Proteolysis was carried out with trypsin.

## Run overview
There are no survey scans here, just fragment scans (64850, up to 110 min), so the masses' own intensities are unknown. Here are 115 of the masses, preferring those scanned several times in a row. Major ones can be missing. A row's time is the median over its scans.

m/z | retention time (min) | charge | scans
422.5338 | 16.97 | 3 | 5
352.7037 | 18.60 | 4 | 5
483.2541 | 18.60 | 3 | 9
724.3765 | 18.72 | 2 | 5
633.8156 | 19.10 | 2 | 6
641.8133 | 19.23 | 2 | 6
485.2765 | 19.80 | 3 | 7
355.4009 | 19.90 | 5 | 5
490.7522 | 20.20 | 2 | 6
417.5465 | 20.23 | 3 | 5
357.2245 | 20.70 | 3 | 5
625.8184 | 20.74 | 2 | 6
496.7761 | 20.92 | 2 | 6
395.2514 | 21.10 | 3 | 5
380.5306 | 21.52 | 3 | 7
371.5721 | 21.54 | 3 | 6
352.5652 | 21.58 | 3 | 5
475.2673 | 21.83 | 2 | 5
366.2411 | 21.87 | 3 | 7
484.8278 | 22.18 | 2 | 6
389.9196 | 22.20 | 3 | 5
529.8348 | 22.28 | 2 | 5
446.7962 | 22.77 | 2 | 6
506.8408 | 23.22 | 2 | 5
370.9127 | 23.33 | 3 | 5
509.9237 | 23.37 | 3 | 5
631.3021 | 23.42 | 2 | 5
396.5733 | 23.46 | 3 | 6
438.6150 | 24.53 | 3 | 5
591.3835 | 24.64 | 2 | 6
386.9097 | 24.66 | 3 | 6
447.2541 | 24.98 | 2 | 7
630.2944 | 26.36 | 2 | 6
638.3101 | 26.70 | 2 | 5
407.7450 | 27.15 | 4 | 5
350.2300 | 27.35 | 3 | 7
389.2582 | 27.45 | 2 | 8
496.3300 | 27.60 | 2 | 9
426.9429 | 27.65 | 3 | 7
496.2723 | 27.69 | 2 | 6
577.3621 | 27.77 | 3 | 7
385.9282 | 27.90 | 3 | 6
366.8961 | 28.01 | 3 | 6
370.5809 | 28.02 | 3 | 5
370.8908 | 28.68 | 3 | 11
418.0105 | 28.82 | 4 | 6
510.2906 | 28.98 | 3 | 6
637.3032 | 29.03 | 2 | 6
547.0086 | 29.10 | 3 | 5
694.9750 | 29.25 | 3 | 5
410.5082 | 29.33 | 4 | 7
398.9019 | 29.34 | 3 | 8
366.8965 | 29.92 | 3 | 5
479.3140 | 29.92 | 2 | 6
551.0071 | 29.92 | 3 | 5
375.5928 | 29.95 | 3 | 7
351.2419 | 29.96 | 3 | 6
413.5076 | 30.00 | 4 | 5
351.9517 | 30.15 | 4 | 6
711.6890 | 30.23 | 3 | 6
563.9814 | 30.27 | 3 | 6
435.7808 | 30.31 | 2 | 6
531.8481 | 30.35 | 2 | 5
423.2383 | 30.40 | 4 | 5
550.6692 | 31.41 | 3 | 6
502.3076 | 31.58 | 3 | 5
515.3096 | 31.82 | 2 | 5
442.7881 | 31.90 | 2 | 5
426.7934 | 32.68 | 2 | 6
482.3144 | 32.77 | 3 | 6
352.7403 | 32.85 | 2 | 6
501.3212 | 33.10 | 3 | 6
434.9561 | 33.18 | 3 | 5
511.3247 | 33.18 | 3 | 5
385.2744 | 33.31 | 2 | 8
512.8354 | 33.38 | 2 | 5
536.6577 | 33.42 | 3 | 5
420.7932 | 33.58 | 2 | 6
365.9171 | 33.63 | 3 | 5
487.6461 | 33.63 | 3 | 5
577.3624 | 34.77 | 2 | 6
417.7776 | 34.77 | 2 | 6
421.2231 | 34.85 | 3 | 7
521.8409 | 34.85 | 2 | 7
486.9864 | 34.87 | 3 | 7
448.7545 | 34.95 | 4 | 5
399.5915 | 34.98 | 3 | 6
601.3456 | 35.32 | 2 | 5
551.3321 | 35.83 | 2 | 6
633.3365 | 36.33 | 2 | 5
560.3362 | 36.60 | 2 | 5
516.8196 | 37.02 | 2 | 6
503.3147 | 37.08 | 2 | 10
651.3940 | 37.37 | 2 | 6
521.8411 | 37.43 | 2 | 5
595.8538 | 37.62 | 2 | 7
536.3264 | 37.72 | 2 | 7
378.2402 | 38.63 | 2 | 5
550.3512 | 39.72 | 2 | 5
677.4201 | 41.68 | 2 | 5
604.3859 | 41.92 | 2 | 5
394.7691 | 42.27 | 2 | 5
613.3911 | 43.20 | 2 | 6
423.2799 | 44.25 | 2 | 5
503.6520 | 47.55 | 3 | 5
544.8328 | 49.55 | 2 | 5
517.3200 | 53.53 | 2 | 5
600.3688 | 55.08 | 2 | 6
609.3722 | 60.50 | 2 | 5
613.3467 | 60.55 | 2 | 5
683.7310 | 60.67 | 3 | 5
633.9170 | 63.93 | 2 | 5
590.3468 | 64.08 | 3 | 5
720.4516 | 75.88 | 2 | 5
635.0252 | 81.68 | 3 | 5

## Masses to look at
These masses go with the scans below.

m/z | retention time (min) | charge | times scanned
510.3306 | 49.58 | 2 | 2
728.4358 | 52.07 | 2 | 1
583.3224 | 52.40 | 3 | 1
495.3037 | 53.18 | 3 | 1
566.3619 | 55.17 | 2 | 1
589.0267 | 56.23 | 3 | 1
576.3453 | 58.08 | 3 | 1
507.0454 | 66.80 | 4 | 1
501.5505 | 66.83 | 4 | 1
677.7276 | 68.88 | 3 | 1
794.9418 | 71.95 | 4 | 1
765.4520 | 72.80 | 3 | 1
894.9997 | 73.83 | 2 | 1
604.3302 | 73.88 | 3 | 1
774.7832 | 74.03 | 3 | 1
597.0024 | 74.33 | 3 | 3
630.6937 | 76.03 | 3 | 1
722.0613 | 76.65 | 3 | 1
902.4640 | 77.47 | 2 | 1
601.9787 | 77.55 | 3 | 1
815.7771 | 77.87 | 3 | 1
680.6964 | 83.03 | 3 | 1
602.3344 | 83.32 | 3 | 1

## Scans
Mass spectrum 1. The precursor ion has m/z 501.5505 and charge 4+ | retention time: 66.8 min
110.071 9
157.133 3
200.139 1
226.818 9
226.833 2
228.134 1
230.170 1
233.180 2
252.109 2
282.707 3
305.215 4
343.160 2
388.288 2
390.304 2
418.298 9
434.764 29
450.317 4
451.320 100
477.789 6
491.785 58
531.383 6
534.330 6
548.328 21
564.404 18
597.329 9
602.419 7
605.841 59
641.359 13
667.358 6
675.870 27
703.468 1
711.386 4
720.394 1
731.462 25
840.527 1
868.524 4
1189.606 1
Putative peptide: (tmtpro)-LLAEHNLDASAIK(tmtpro), very high, 99%
Interpreted peaks: y1 451.320, b8(2+) 605.841, b6(2+) 491.785, b5(2+) 434.764, b10-18(2+) 675.870, b4 731.462, b7(2+) 548.328, y2 564.404, b9(2+) 641.359, b8-17(2+) 597.329, b1 418.298, immonium H 110.071, b3 602.419, b2 531.383, tag ion 305.215, b5 868.524, b11-18(2+) 711.386, y2(2+) 282.707, internal HN 252.109, a1 390.304, internal NLD 343.160, internal NL 228.134, a4 703.468, b11(2+) 720.394, internal NL-28 200.139, a5 840.527

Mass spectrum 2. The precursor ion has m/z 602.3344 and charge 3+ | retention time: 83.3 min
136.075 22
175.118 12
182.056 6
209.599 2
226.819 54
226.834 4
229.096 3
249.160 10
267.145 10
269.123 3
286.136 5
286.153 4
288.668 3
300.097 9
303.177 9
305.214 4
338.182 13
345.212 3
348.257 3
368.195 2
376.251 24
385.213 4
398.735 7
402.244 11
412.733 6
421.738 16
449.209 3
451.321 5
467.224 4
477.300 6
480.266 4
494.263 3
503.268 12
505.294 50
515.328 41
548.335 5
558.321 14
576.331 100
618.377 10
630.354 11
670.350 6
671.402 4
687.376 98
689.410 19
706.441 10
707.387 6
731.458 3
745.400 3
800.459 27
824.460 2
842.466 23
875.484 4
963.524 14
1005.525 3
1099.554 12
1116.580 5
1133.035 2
Putative peptide: (tmtpro)-AEAIH(ox)YIGDLVQR, high, 90%
Interpreted peaks: b3 576.331, y6 687.376, b2 505.294, y4 515.328, y7 800.459, b1 376.251, b5 842.466, immonium Y 136.075, b4 689.410, b5(2+) 421.738, y8 963.524, b3-18 558.321, internal AIH(ox) 338.182, b6(2+) 503.268, y1 175.118, y9-17 1099.554, y3 402.244, y5 630.354, internal IH(ox) 267.145, y2 303.177, b5-18(2+) 412.733, y6-17 670.350, a2 477.300, y9 1116.580, a3 548.335, internal IGD 286.136, b4-18 671.402, y3-17 385.213, tag ion 305.214, y2-17 286.153, internal EAIH(ox) 467.224, a1 348.257, b6-18(2+) 494.263, b6 1005.525, b5-18 824.460

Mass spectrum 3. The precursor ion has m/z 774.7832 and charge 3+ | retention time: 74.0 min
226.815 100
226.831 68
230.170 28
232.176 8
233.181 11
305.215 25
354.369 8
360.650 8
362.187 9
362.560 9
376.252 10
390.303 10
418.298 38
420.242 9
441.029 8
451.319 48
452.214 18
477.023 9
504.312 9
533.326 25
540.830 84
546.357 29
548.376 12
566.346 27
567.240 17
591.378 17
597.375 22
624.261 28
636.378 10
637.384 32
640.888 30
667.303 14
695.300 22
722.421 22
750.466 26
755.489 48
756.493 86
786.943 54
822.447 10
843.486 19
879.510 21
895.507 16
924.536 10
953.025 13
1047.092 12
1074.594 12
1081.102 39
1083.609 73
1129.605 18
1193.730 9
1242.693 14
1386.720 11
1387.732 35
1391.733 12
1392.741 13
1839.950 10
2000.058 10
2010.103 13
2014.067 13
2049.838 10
Putative peptide: (tmtpro)-LDK(tmtpro)DISYELAS(fo)K(tmtpro), high, 90%
Interpreted peaks: b4(2+) 540.830, b8(2+) 786.943, y1 451.319, b1 418.298, y3 637.384, b6(2+) 640.888, y2 566.346, y4 750.466, b2 533.326, tag ion 305.215, b5(2+) 597.375, b7(2+) 722.421, y5 879.510, b9(2+) 843.486, y7 1129.605, y10(2+) 895.507, y8 1242.693, y11(2+) 953.025, a1 390.303, b5 1193.730

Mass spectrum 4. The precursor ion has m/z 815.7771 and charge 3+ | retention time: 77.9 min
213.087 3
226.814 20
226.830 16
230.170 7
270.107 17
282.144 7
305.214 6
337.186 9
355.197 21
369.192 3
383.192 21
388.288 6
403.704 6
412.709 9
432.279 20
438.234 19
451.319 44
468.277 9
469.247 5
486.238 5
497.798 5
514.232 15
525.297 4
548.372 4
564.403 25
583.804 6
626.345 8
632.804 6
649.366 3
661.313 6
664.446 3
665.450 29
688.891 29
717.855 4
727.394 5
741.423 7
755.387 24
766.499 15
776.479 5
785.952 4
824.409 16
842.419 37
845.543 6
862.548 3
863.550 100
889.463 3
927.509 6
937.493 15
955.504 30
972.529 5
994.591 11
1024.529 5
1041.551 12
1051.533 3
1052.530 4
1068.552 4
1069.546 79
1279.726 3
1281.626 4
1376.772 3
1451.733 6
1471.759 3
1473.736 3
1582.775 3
Putative peptide: (tmtpro)-YGTESLNPN(deam)GLMPTTLK(tmtpro), very high, 99%
Interpreted peaks: y5 863.550, b7 1069.546, y1 451.319, b5 842.419, b6 955.504, y10(2+) 688.891, y3 665.450, y2 564.403, b4 755.387, internal PN(deam)GL 383.192, y5(2+) 432.279, internal PN(deam)G 270.107, b5-18 824.409, internal PN(deam)GLM 514.232, y4 766.499, b6-18 937.493, a7 1041.551, y6 994.591, b1 468.277, b3 626.345, y5-18 845.543, tag ion 305.214, a6 927.509, b11 1451.733, y6(2+) 497.798, a4 727.394, b2 525.297, b7-18 13C 1052.530, b9 1281.626, y10 1376.772, b7-18 1051.533, b12 1582.775, internal PN(deam) 213.087, y9 1279.726

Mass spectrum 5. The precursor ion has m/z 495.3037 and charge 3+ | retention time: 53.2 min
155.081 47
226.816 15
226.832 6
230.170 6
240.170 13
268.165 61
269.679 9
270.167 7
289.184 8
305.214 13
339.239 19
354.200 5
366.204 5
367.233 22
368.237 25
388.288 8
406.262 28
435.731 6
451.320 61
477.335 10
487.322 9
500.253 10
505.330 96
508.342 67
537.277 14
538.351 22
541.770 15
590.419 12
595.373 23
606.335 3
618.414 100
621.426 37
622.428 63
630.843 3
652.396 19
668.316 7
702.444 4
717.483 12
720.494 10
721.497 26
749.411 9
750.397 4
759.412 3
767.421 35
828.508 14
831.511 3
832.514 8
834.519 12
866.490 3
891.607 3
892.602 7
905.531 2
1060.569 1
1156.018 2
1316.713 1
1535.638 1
Putative peptide: (tmtpro)-TVLVN(deam)GGSK(tmtpro), very high, 99%
Interpreted peaks: b3 618.414, b2 505.330, y1 451.320, y5 767.421, b1 406.262, y3 595.373, y2 538.351, y4 652.396, tag ion 305.214, b4 717.483, a3 590.419, a2 477.335, y5-18 749.411, b2-18 487.322, y2(2+) 269.679, y3-18(2+) 289.184, b5 832.514, y5-17 750.397, y6 866.490

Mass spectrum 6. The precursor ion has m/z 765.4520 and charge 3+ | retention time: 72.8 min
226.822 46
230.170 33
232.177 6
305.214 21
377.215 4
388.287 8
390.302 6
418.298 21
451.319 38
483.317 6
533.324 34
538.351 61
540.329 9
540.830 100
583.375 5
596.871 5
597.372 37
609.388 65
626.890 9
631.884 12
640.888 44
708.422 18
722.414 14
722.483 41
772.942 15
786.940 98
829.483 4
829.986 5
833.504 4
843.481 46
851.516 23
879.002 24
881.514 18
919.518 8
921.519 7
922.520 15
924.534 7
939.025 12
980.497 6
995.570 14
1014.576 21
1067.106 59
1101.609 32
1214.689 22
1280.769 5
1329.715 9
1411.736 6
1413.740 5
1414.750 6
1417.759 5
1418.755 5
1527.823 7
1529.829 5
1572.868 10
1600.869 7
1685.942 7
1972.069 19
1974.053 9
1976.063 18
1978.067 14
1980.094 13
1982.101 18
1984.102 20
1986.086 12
Compared with scan 3, this peptide measures about 27.99 Da lighter. The peaks in common include that scan's b2, b4(2+), b5(2+), b6(2+), b7(2+), b8(2+), b9(2+) and y1. Moved by the same mass: scan 3's y2 to 538.351, y3 to 609.388, y5 to 851.516, y7 to 1101.609, y8 to 1214.689.
Putative peptide: (tmtpro)-LDK(tmtpro)DISYELASK(tmtpro), very high, 99%
Interpreted peaks: b4(2+) 540.830, b8(2+) 786.940, y3 609.388, y2 538.351, b9(2+) 843.481, b6(2+) 640.888, y1 451.319, b5(2+) 597.372, b2 533.324, y7 1101.609, b10(2+) 879.002, y5 851.516, y8 1214.689, b1 418.298, tag ion 305.214, y6 1014.576, y10(2+) 881.514, b11(2+) 922.520, b7(2+) 722.414, y11(2+) 939.025, b6-18(2+) 631.884, b8 1572.868, y9 1329.715, b9 1685.942, b3(2+) 483.317, a1 390.302, b6 1280.769, y5-18 833.504

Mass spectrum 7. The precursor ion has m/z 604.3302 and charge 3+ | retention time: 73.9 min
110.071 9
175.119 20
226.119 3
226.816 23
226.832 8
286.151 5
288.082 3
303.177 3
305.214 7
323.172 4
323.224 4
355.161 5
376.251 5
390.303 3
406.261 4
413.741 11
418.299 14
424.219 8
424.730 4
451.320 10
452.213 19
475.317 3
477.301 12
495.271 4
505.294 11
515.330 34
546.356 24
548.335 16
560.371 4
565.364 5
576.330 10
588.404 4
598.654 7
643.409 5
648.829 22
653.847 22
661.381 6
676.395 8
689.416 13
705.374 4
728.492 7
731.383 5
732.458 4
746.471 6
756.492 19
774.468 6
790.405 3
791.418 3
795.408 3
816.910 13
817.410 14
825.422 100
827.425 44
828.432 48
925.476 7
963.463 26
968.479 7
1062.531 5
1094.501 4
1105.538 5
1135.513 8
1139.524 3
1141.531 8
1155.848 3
Relative to scan 2, this peptide measures about 5.99 Da heavier. Recurring here: scan 2's b1, b2, b3, b4, y1, y2 and y4.
Putative peptide: (tmtpro)-AEAIHYIGDLVQR + a sodium ion in place of a proton (+21.982 Da) (site open), high, 90%
Interpreted peaks: y4 515.330, y11(2+) 653.847, b9(2+) 648.829, y1 175.119, a3 548.335, b4 689.416, a2 477.301, b2 505.294, b5(2+) 413.741, b3 576.330, immonium H 110.071, prec-17(3+) 598.654, y8-17 968.479, tag ion 305.214, y9-17 1105.538, b1 376.251, y2-17 286.151, b6(2+) 495.271, b10(2+) 705.374, y2 303.177

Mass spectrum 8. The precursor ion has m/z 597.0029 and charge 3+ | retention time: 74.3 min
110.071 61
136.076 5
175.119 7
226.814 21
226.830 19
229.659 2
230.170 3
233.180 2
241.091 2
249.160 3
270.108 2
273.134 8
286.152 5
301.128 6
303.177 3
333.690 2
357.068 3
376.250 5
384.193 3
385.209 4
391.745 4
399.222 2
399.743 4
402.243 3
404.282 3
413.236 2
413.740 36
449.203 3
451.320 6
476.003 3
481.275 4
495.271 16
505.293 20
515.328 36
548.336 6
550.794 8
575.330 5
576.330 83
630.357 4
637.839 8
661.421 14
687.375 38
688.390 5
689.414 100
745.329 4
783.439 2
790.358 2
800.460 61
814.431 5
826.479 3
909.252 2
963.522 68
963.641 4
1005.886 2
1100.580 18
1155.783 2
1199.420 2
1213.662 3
Relative to scan 2, this peptide measures about 15.99 Da lighter. Shared peaks include that scan's y1, y2, y3, y4, y5, y6, y7 and y8. Shifted by that mass, divided by the ion's charge: that scan's b5 to 826.479, b5(2+) to 413.740, b6(2+) to 495.271, y9 to 1100.580.
Putative peptide: (tmtpro)-AEAIHYIGDLVQR, very high, 99%
Interpreted peaks: b4 689.414, b3 576.330, y8 963.522, y7 800.460, immonium H 110.071, y6 687.375, b5(2+) 413.740, y4 515.328, b2 505.293, y9 1100.580, b6(2+) 495.271, a4 661.421, b9(2+) 637.839, y9(2+) 550.794, internal HY-28 273.134, y1 175.119, internal HY 301.128, a3 548.336, immonium Y 136.076, b1 376.250, y2-17 286.152, y5 630.357, internal GDLV 385.209, b5 826.479, y2 303.177, internal YIGD 449.203, y3 402.243, y10 1213.662, internal IGDL 399.222, y7-17 783.439

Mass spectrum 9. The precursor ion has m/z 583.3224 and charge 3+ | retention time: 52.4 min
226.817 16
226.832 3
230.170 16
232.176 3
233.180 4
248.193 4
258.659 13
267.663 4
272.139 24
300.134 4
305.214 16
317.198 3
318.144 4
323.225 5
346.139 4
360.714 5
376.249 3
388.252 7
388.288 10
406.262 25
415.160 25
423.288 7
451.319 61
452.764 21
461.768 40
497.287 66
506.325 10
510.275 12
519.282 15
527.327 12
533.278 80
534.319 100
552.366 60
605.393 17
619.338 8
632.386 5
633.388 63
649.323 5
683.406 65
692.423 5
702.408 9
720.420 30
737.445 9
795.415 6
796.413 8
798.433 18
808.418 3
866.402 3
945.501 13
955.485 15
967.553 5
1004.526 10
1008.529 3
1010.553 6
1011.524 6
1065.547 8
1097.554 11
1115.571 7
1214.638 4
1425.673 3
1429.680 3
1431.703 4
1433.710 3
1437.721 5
Putative peptide: (tmtpro)-TQVSMVDMTK(tmtpro), moderate, 75% / something else, very low, 25%
Interpreted peaks: b2 534.319, y3 683.406, b3 633.388, y1 451.319, y2 552.366, b4 720.420, b1 406.262, y4 798.433, a3 605.393, tag ion 305.214, y7-18 1097.554, a2 506.325, b4-18 702.408, b7 1065.547, y7 1115.571, y6-17 1011.524, a4 692.423, y8 1214.638

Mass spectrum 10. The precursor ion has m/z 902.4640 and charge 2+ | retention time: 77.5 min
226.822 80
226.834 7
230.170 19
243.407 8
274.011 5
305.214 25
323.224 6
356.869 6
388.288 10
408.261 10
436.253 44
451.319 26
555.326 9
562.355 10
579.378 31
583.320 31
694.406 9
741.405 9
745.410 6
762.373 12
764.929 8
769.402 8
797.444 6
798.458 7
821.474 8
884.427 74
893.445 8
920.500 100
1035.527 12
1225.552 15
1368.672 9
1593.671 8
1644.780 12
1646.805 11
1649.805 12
Putative peptide: (tmtpro)-MFWDPEDQK(tmtpro), very high, 99%
Interpreted peaks: y5 920.500, b4 884.427, b1 436.253, b2 583.320, y2 579.378, y1 451.319, tag ion 305.214, b7 1225.552, y6 1035.527, a1 408.261, y2-17 562.355, y8 1368.672, a3 741.405, y3 694.406, a2 555.326, b3 769.402

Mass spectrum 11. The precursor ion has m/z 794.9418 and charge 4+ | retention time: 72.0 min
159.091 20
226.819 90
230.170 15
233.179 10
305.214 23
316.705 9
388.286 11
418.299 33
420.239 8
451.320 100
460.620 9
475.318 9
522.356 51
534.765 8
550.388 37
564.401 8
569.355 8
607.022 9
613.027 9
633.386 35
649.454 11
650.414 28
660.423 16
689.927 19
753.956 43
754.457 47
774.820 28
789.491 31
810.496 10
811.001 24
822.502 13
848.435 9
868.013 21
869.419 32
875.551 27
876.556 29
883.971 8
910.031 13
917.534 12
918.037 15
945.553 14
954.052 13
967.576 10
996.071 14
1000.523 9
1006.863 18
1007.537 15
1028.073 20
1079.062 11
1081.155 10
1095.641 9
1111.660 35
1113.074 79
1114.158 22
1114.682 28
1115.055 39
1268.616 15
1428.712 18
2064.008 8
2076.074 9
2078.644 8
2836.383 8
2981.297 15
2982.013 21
Putative peptide: (tmtpro)-GIK(tmtpro)TEQLQLDTAM(ox)WDTAQAK(tmtpro), very high, 98%
Interpreted peaks: y1 451.320, y2 522.356, b8(2+) 13C 754.457, b8(2+) 753.956, b6(2+) 633.386, y3 650.414, tag ion 305.214, b10(2+) 868.013, immonium W 159.091, b7(2+) 689.927, b12-17(2+) 945.553, b12(2+) 954.052, y5 822.502, b11-17(2+) 910.031, b9(2+) 810.496, b2 475.318, b5(2+) 569.355

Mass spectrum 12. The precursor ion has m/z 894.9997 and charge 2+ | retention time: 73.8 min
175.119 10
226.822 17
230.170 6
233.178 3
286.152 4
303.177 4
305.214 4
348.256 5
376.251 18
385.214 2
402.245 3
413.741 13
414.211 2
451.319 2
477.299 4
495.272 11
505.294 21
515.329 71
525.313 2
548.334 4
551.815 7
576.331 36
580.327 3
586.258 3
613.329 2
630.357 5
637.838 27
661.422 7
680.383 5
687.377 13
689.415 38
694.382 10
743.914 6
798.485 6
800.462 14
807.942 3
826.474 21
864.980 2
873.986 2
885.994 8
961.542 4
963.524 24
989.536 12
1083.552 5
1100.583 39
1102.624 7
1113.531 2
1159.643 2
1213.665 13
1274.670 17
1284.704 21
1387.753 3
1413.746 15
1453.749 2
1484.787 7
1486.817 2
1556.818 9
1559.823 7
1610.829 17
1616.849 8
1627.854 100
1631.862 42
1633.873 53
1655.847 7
Same neutral mass as scan 8, in a different charge state. The peaks in common include scan 8's y3, y4, y5, y6, y7, y8, y9 and y10.
Putative peptide: (tmtpro)-AEAIHYIGDLVQR, very high, 99%
Interpreted peaks: y4 515.329, y9 1100.583, b4 689.415, b3 576.331, b9(2+) 637.838, y8 963.524, b2 505.294, b5 826.474, y11 1284.704, b1 376.251, b9 1274.670, y12 1413.746, y7 800.462, y6 687.377, y10 1213.665, b6 989.536, b6(2+) 495.272, y1 175.119, b10(2+) 694.382, prec-18(2+) 885.994, b7 1102.624, b7(2+) 551.815, a4 661.422, b11(2+) 743.914, a1 348.256, y5 630.357, y9-17 1083.552, y2-17 286.152, y2 303.177, a6 961.542, a2 477.299, tag ion 305.214, a3 548.334, y3 402.245, b8(2+) 580.327, b10 1387.753, b12(2+) 807.942, b11 1486.817, y5-17 613.329, b8 1159.643, internal IHY 414.211

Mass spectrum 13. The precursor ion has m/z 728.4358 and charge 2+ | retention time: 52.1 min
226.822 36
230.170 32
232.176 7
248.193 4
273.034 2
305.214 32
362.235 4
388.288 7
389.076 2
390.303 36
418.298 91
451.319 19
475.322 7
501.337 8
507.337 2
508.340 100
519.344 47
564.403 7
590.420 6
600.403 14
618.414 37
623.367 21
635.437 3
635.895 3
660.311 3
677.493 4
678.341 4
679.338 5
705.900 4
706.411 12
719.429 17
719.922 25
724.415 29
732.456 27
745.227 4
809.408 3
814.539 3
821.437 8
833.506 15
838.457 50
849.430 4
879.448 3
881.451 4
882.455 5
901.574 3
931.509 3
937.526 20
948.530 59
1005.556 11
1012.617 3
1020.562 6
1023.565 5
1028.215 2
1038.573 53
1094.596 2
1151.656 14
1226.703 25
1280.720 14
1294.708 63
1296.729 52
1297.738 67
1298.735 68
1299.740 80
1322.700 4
Putative peptide: (tmtpro)-ITVNTDGK(tmtpro), very high, 99%
Interpreted peaks: y2 508.340, b1 418.298, b6 948.530, y7 1038.573, y5 838.457, b2 519.344, b3 618.414, a1 390.303, tag ion 305.214, y4 724.415, b4 732.456, prec-17(2+) 719.922, y3 623.367, y6 937.526, y1 451.319, prec-18(2+) 719.429, b5 833.506, b3-18 600.403, y4-18 706.411, b7 1005.556, b2-18 501.337, y5-17 821.437, a3 590.420, y7-18 1020.562, b6-17 931.509

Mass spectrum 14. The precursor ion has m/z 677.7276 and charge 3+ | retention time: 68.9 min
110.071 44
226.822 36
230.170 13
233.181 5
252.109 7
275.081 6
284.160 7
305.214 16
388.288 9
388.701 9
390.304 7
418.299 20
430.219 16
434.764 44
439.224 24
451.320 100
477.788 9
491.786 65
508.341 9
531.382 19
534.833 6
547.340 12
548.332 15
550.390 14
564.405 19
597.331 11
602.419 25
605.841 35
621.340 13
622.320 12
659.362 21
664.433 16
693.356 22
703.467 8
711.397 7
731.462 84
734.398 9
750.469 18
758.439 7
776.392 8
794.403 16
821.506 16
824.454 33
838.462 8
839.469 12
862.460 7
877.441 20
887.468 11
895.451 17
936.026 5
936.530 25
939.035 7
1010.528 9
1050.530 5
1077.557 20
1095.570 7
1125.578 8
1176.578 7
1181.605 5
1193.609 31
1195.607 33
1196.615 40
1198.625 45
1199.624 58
Compared with scan 1, this peptide measures about 27.99 Da heavier. Recurring here: that scan's b3, b4, b5(2+), b6(2+), b7(2+), b8(2+), y1 and y2. Moved by the same mass, divided by the ion's charge: scan 1's b11(2+) to 734.398.
Putative peptide: (tmtpro)-LLAEHNLDAS(fo)AIK(tmtpro), high, 90%
Interpreted peaks: y1 451.320, b4 731.462, b6(2+) 491.786, b5(2+) 434.764, immonium H 110.071, b8(2+) 605.841, y6 936.530, b3 602.419, b1 418.299, b2 531.382, y2 564.405, y4 750.469, y5 821.506, tag ion 305.214, b7(2+) 548.332, b8-17(2+) 597.331, b11(2+) 734.398, a4 703.467, a1 390.304, internal HN 252.109

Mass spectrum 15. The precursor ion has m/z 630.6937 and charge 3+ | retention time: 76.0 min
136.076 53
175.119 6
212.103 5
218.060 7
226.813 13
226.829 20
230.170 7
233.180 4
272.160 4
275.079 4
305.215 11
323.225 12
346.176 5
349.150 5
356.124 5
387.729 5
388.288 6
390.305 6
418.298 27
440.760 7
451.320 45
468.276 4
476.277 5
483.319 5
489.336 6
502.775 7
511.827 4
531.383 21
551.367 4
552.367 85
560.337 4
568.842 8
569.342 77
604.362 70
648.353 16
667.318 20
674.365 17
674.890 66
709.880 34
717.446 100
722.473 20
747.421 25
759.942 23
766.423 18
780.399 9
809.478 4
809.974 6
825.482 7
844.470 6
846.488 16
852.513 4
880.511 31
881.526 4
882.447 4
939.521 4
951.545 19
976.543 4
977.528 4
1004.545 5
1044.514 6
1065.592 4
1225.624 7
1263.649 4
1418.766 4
Putative peptide: (tmtpro)-IADIYANCGITK(tmtpro), very high, 99%
Interpreted peaks: b4 717.446, y2 552.367, b3 604.362, immonium Y 136.076, y1 451.320, b5 880.511, b1 418.298, y4 722.473, b6 951.545, tag ion 305.215, y5 825.482, b9 1225.624, internal NC 218.060, a1 390.305, b2 489.336, internal YAN 349.150, internal NCG 275.079, a5 852.513, internal GIT 272.160, b7 1065.592, y6 939.521

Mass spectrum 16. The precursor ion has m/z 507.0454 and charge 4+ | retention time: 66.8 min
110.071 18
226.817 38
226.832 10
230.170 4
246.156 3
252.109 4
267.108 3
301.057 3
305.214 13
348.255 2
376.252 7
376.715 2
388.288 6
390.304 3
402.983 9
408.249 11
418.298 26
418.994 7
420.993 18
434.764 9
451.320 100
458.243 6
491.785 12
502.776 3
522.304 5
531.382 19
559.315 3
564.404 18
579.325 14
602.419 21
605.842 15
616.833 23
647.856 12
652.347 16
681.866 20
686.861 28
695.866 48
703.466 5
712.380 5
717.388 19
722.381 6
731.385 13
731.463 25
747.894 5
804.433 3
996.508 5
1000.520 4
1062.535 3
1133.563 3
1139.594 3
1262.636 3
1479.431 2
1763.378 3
Relative to scan 1, this peptide measures about 21.98 Da heavier. Shared peaks include that scan's b1, b2, b3, b4, b5(2+), b6(2+), y1 and y2. Shifted by that mass, divided by the ion's charge: that scan's b8(2+) to 616.833, b9(2+) to 652.347, b11(2+) to 731.385.
Putative peptide: (tmtpro)-LLAEHNLDASAIK(tmtpro) with a sodium ion in place of a proton (+21.982 Da) (unlocalised), high, 90%
Interpreted peaks: y1 451.320, b10(2+) 695.866, b10-18(2+) 686.861, b1 418.298, b4 731.463, b8(2+) 616.833, b3 602.419, b2 531.382, y2 564.404, immonium H 110.071, b9(2+) 652.347, y8(2+) 579.325, tag ion 305.214, b11(2+) 731.385, b6(2+) 491.785, y9(2+) 647.856, b5(2+) 434.764, b11-18(2+) 722.381, y11(2+) 747.894, y10(2+) 712.380, y7(2+) 522.304, a4 703.466, internal HN 252.109, y12(2+) 804.433, a1 390.304, internal EH 267.108

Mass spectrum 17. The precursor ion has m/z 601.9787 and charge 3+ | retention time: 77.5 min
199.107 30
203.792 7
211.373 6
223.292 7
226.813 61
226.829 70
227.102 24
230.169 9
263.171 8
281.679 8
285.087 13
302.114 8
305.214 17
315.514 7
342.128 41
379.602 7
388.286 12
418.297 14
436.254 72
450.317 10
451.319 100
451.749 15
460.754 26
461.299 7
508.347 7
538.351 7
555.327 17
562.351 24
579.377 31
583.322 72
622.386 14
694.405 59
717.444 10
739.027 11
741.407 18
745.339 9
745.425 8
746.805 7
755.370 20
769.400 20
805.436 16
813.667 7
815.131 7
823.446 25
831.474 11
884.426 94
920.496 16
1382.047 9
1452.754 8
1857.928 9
The same neutral mass as scan 10, at another charge and at about the same time. Recurring here: that scan's b1, b2, b3, b4, y1, y2, y3 and y5.
Putative peptide: (tmtpro)-MFWDPEDQK(tmtpro), very high, 99%
Interpreted peaks: y1 451.319, b4 884.426, b2 583.322, b1 436.254, y3 694.405, internal DPE 342.128, y2 579.377, internal PE-28 199.107, y5(2+) 460.754, y4 823.446, internal PE 227.102, y2-17 562.351, b3 769.400, a3 741.407, tag ion 305.214, a2 555.327, y4-18 805.436, y5 920.496, y5-18(2+) 451.749, y2-17(2+) 281.679, internal WD 302.114

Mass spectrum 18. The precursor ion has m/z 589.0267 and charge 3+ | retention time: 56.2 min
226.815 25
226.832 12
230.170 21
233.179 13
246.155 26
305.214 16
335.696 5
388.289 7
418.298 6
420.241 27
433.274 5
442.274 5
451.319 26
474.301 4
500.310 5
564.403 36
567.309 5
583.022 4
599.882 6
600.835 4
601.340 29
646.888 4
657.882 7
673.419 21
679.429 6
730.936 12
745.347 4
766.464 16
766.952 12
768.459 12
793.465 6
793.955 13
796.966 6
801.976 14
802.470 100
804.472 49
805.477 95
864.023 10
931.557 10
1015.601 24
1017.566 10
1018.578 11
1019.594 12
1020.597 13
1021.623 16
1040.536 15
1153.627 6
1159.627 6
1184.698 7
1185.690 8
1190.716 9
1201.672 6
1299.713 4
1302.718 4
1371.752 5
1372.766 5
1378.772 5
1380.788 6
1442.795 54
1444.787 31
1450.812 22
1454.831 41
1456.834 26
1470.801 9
Putative peptide: (tmtpro)-DFK(tmtpro)SDIK(tmtpro), very high, 99%
Interpreted peaks: y2 564.403, b5(2+) 601.340, b1 420.241, y1 451.319, y6(2+) 673.419, tag ion 305.214, y4 766.464, b6(2+) 657.882, b5 1201.672, y3 679.429, y5(2+) 599.882, b3(2+) 500.310, b2 567.309, prec-18(3+) 583.022

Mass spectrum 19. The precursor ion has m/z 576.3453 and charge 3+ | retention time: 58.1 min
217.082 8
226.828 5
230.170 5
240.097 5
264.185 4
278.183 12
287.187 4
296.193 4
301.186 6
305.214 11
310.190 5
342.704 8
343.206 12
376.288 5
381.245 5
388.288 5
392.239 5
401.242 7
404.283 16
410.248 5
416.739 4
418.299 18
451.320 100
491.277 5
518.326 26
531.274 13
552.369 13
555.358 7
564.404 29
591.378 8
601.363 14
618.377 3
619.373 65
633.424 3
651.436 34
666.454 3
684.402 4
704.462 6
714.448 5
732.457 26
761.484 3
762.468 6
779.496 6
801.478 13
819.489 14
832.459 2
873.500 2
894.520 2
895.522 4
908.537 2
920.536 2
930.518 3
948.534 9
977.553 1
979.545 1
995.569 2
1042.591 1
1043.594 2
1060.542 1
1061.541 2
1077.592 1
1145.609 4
Putative peptide: (tmtpro)-VNTLSEQSIK(tmtpro), very high, 99%
Interpreted peaks: y1 451.320, b3 619.373, y3 651.436, y2 564.404, b2 518.326, b4 732.457, b1 404.283, b5 819.489, b3-18 601.363, b5-18 801.478, tag ion 305.214, b6 948.534, internal SE 217.082, a3 591.378, a4 704.462, y4-17 762.468, y4 779.496, y4-18(2+) 381.245, a1 376.288, b4-18 714.448, b8-18 1145.609, b6-18 930.518, y4-18 761.484, y3-18 633.424, y6 995.569, a6 920.536, y5 908.537, y6-18 977.553

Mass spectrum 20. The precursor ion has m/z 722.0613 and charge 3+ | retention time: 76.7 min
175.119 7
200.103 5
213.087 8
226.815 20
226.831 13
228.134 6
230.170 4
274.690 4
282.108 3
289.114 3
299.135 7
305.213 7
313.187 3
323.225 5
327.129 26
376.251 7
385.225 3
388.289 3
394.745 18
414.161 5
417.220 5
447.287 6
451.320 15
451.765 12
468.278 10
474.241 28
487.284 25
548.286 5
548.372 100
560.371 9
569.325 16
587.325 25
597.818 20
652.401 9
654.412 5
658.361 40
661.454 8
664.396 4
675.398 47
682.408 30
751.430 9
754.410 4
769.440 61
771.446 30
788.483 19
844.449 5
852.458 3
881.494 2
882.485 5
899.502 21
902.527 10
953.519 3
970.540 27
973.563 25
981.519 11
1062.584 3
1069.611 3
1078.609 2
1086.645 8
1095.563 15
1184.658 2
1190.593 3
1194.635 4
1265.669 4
Putative peptide: (tmtpro)-YTISPDNVAQLAIGNQR, very high, 99%
Interpreted peaks: b4 769.440, y6 658.361, b3 682.408, y7 771.446, y4 474.241, y9 970.540, internal PDN 327.129, y5 587.325, y8 899.502, b2 569.325, b7 1095.563, b6 981.519, b1 468.278, b4-18 751.430, internal PD 213.087, tag ion 305.213, y1 175.119, y3 417.220, a3 654.412, y8-17 882.485, internal AQ 200.103, internal SPDN 414.161, b3-18 664.396, b9 1265.669, b8 1194.635, internal AQL 313.187, y9-17 953.519, y10 1069.611
Likely interfering peptide: (tmtpro)-AALDINAISNSEIPK(tmtpro) [z=3] - b2 447.287, y1 451.320, y2 548.372, b3 560.371, y3 661.454, b4 675.398, b5 788.483, b6 902.527, b7 973.563, y7 1078.609, b8 1086.645

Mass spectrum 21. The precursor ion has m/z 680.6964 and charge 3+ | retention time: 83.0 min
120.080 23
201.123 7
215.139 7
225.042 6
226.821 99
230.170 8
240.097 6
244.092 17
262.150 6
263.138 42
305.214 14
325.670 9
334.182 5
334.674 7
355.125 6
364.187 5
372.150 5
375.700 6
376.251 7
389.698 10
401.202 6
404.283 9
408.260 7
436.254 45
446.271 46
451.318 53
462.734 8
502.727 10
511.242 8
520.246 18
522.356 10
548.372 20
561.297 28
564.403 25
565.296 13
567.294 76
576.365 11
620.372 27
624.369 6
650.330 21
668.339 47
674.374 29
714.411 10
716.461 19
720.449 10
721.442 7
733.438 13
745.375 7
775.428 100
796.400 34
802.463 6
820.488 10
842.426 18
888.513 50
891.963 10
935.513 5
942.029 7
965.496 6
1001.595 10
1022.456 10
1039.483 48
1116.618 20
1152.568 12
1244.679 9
Putative peptide: (tmtpro)-MMTQQDLITIDALSR, very high, 99%
Interpreted peaks: y7 775.428, b2 567.294, y8 888.513, b6 1039.483, b3 668.339, y4 446.271, b1 436.254, b4 796.400, y6 674.374, y5 561.297, b3-18 650.330, y10 1116.618, internal QD 244.092, tag ion 305.214, b7 1152.568, b6-17 1022.456, y9 1001.595, y11 1244.679, a1 408.260, internal IT 215.139, internal LS 201.123, internal TIDA 401.202, y2 262.150, internal QQD 372.150

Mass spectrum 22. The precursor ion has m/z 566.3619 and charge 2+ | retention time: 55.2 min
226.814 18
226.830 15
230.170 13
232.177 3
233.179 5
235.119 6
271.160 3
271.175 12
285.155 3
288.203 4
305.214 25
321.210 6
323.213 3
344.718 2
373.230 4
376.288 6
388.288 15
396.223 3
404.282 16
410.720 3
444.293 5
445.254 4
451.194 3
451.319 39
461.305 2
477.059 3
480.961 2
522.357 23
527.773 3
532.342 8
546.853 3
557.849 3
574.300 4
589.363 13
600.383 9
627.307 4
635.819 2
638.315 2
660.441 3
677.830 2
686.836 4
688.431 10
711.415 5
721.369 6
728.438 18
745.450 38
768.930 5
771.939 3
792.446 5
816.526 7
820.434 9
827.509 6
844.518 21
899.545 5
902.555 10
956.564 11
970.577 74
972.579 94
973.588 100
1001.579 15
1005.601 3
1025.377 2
Putative peptide: (tmtpro)-VQGVGVLR, very high, 99%
Interpreted peaks: b5 745.450, tag ion 305.214, b6 844.518, y7 728.438, b1 404.282, b3 589.363, y2-17 271.175, b4 688.431, y6 600.383, b2 532.342, a6 816.526, a1 376.288, y7-17 711.415, y4 444.293, y2 288.203, prec-17(2+) 557.849, internal QGV 285.155

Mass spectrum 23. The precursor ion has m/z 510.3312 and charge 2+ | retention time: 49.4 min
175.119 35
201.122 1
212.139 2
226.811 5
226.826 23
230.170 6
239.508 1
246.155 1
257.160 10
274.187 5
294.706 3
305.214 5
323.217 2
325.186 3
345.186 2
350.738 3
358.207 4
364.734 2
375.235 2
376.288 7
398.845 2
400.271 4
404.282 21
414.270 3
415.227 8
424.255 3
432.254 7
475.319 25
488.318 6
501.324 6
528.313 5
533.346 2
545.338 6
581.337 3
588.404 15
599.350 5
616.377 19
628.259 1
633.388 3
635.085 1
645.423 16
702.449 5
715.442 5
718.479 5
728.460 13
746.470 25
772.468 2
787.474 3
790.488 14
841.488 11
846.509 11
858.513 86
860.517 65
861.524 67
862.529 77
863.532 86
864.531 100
Putative peptide: (tmtpro)-VAIGTVR, very high, 99%
Interpreted peaks: y1 175.119, b5 746.470, b2 475.319, b1 404.282, y6 616.377, b4 645.423, b3 588.404, b5-18 728.460, y2-17 257.160, y4-17 415.227, a1 376.288, y4 432.254, y5 545.338, prec-18(2+) 501.324, tag ion 305.214, y5-17 528.313, a5 718.479, y2 274.187, y6-17 599.350, y3-17 358.207, y3 375.235

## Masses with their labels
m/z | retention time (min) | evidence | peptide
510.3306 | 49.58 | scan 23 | (tmtpro)-VAIGTVR
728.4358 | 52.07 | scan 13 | (tmtpro)-ITVNTDGK(tmtpro)
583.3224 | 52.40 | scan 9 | (tmtpro)-TQVSMVDMTK(tmtpro) (uncertain)
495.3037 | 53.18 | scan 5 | (tmtpro)-TVLVN(deam)GGSK(tmtpro)
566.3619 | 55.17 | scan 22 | (tmtpro)-VQGVGVLR
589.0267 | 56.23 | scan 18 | (tmtpro)-DFK(tmtpro)SDIK(tmtpro)
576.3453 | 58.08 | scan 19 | (tmtpro)-VNTLSEQSIK(tmtpro)
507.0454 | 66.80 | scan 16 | (tmtpro)-LLAEHNLDASAIK(tmtpro) with a sodium ion in place of a proton (+21.982 Da); the site is not settled
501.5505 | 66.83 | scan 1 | (tmtpro)-LLAEHNLDASAIK(tmtpro)
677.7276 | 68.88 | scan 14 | (tmtpro)-LLAEHNLDAS(fo)AIK(tmtpro)
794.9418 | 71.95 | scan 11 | (tmtpro)-GIK(tmtpro)TEQLQLDTAM(ox)WDTAQAK(tmtpro)
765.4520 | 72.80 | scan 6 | (tmtpro)-LDK(tmtpro)DISYELASK(tmtpro)
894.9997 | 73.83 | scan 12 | (tmtpro)-AEAIHYIGDLVQR
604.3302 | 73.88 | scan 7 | (tmtpro)-AEAIHYIGDLVQR with a sodium ion in place of a proton (+21.982 Da) (unlocalised)
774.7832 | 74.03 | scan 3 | (tmtpro)-LDK(tmtpro)DISYELAS(fo)K(tmtpro)
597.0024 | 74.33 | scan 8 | (tmtpro)-AEAIHYIGDLVQR
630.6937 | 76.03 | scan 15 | (tmtpro)-IADIYANCGITK(tmtpro)
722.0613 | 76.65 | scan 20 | (tmtpro)-YTISPDNVAQLAIGNQR
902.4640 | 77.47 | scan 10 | (tmtpro)-MFWDPEDQK(tmtpro)
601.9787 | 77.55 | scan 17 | (tmtpro)-MFWDPEDQK(tmtpro)
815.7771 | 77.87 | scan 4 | (tmtpro)-YGTESLNPN(deam)GLMPTTLK(tmtpro)
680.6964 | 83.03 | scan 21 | (tmtpro)-MMTQQDLITIDALSR
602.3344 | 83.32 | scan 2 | (tmtpro)-AEAIH(ox)YIGDLVQR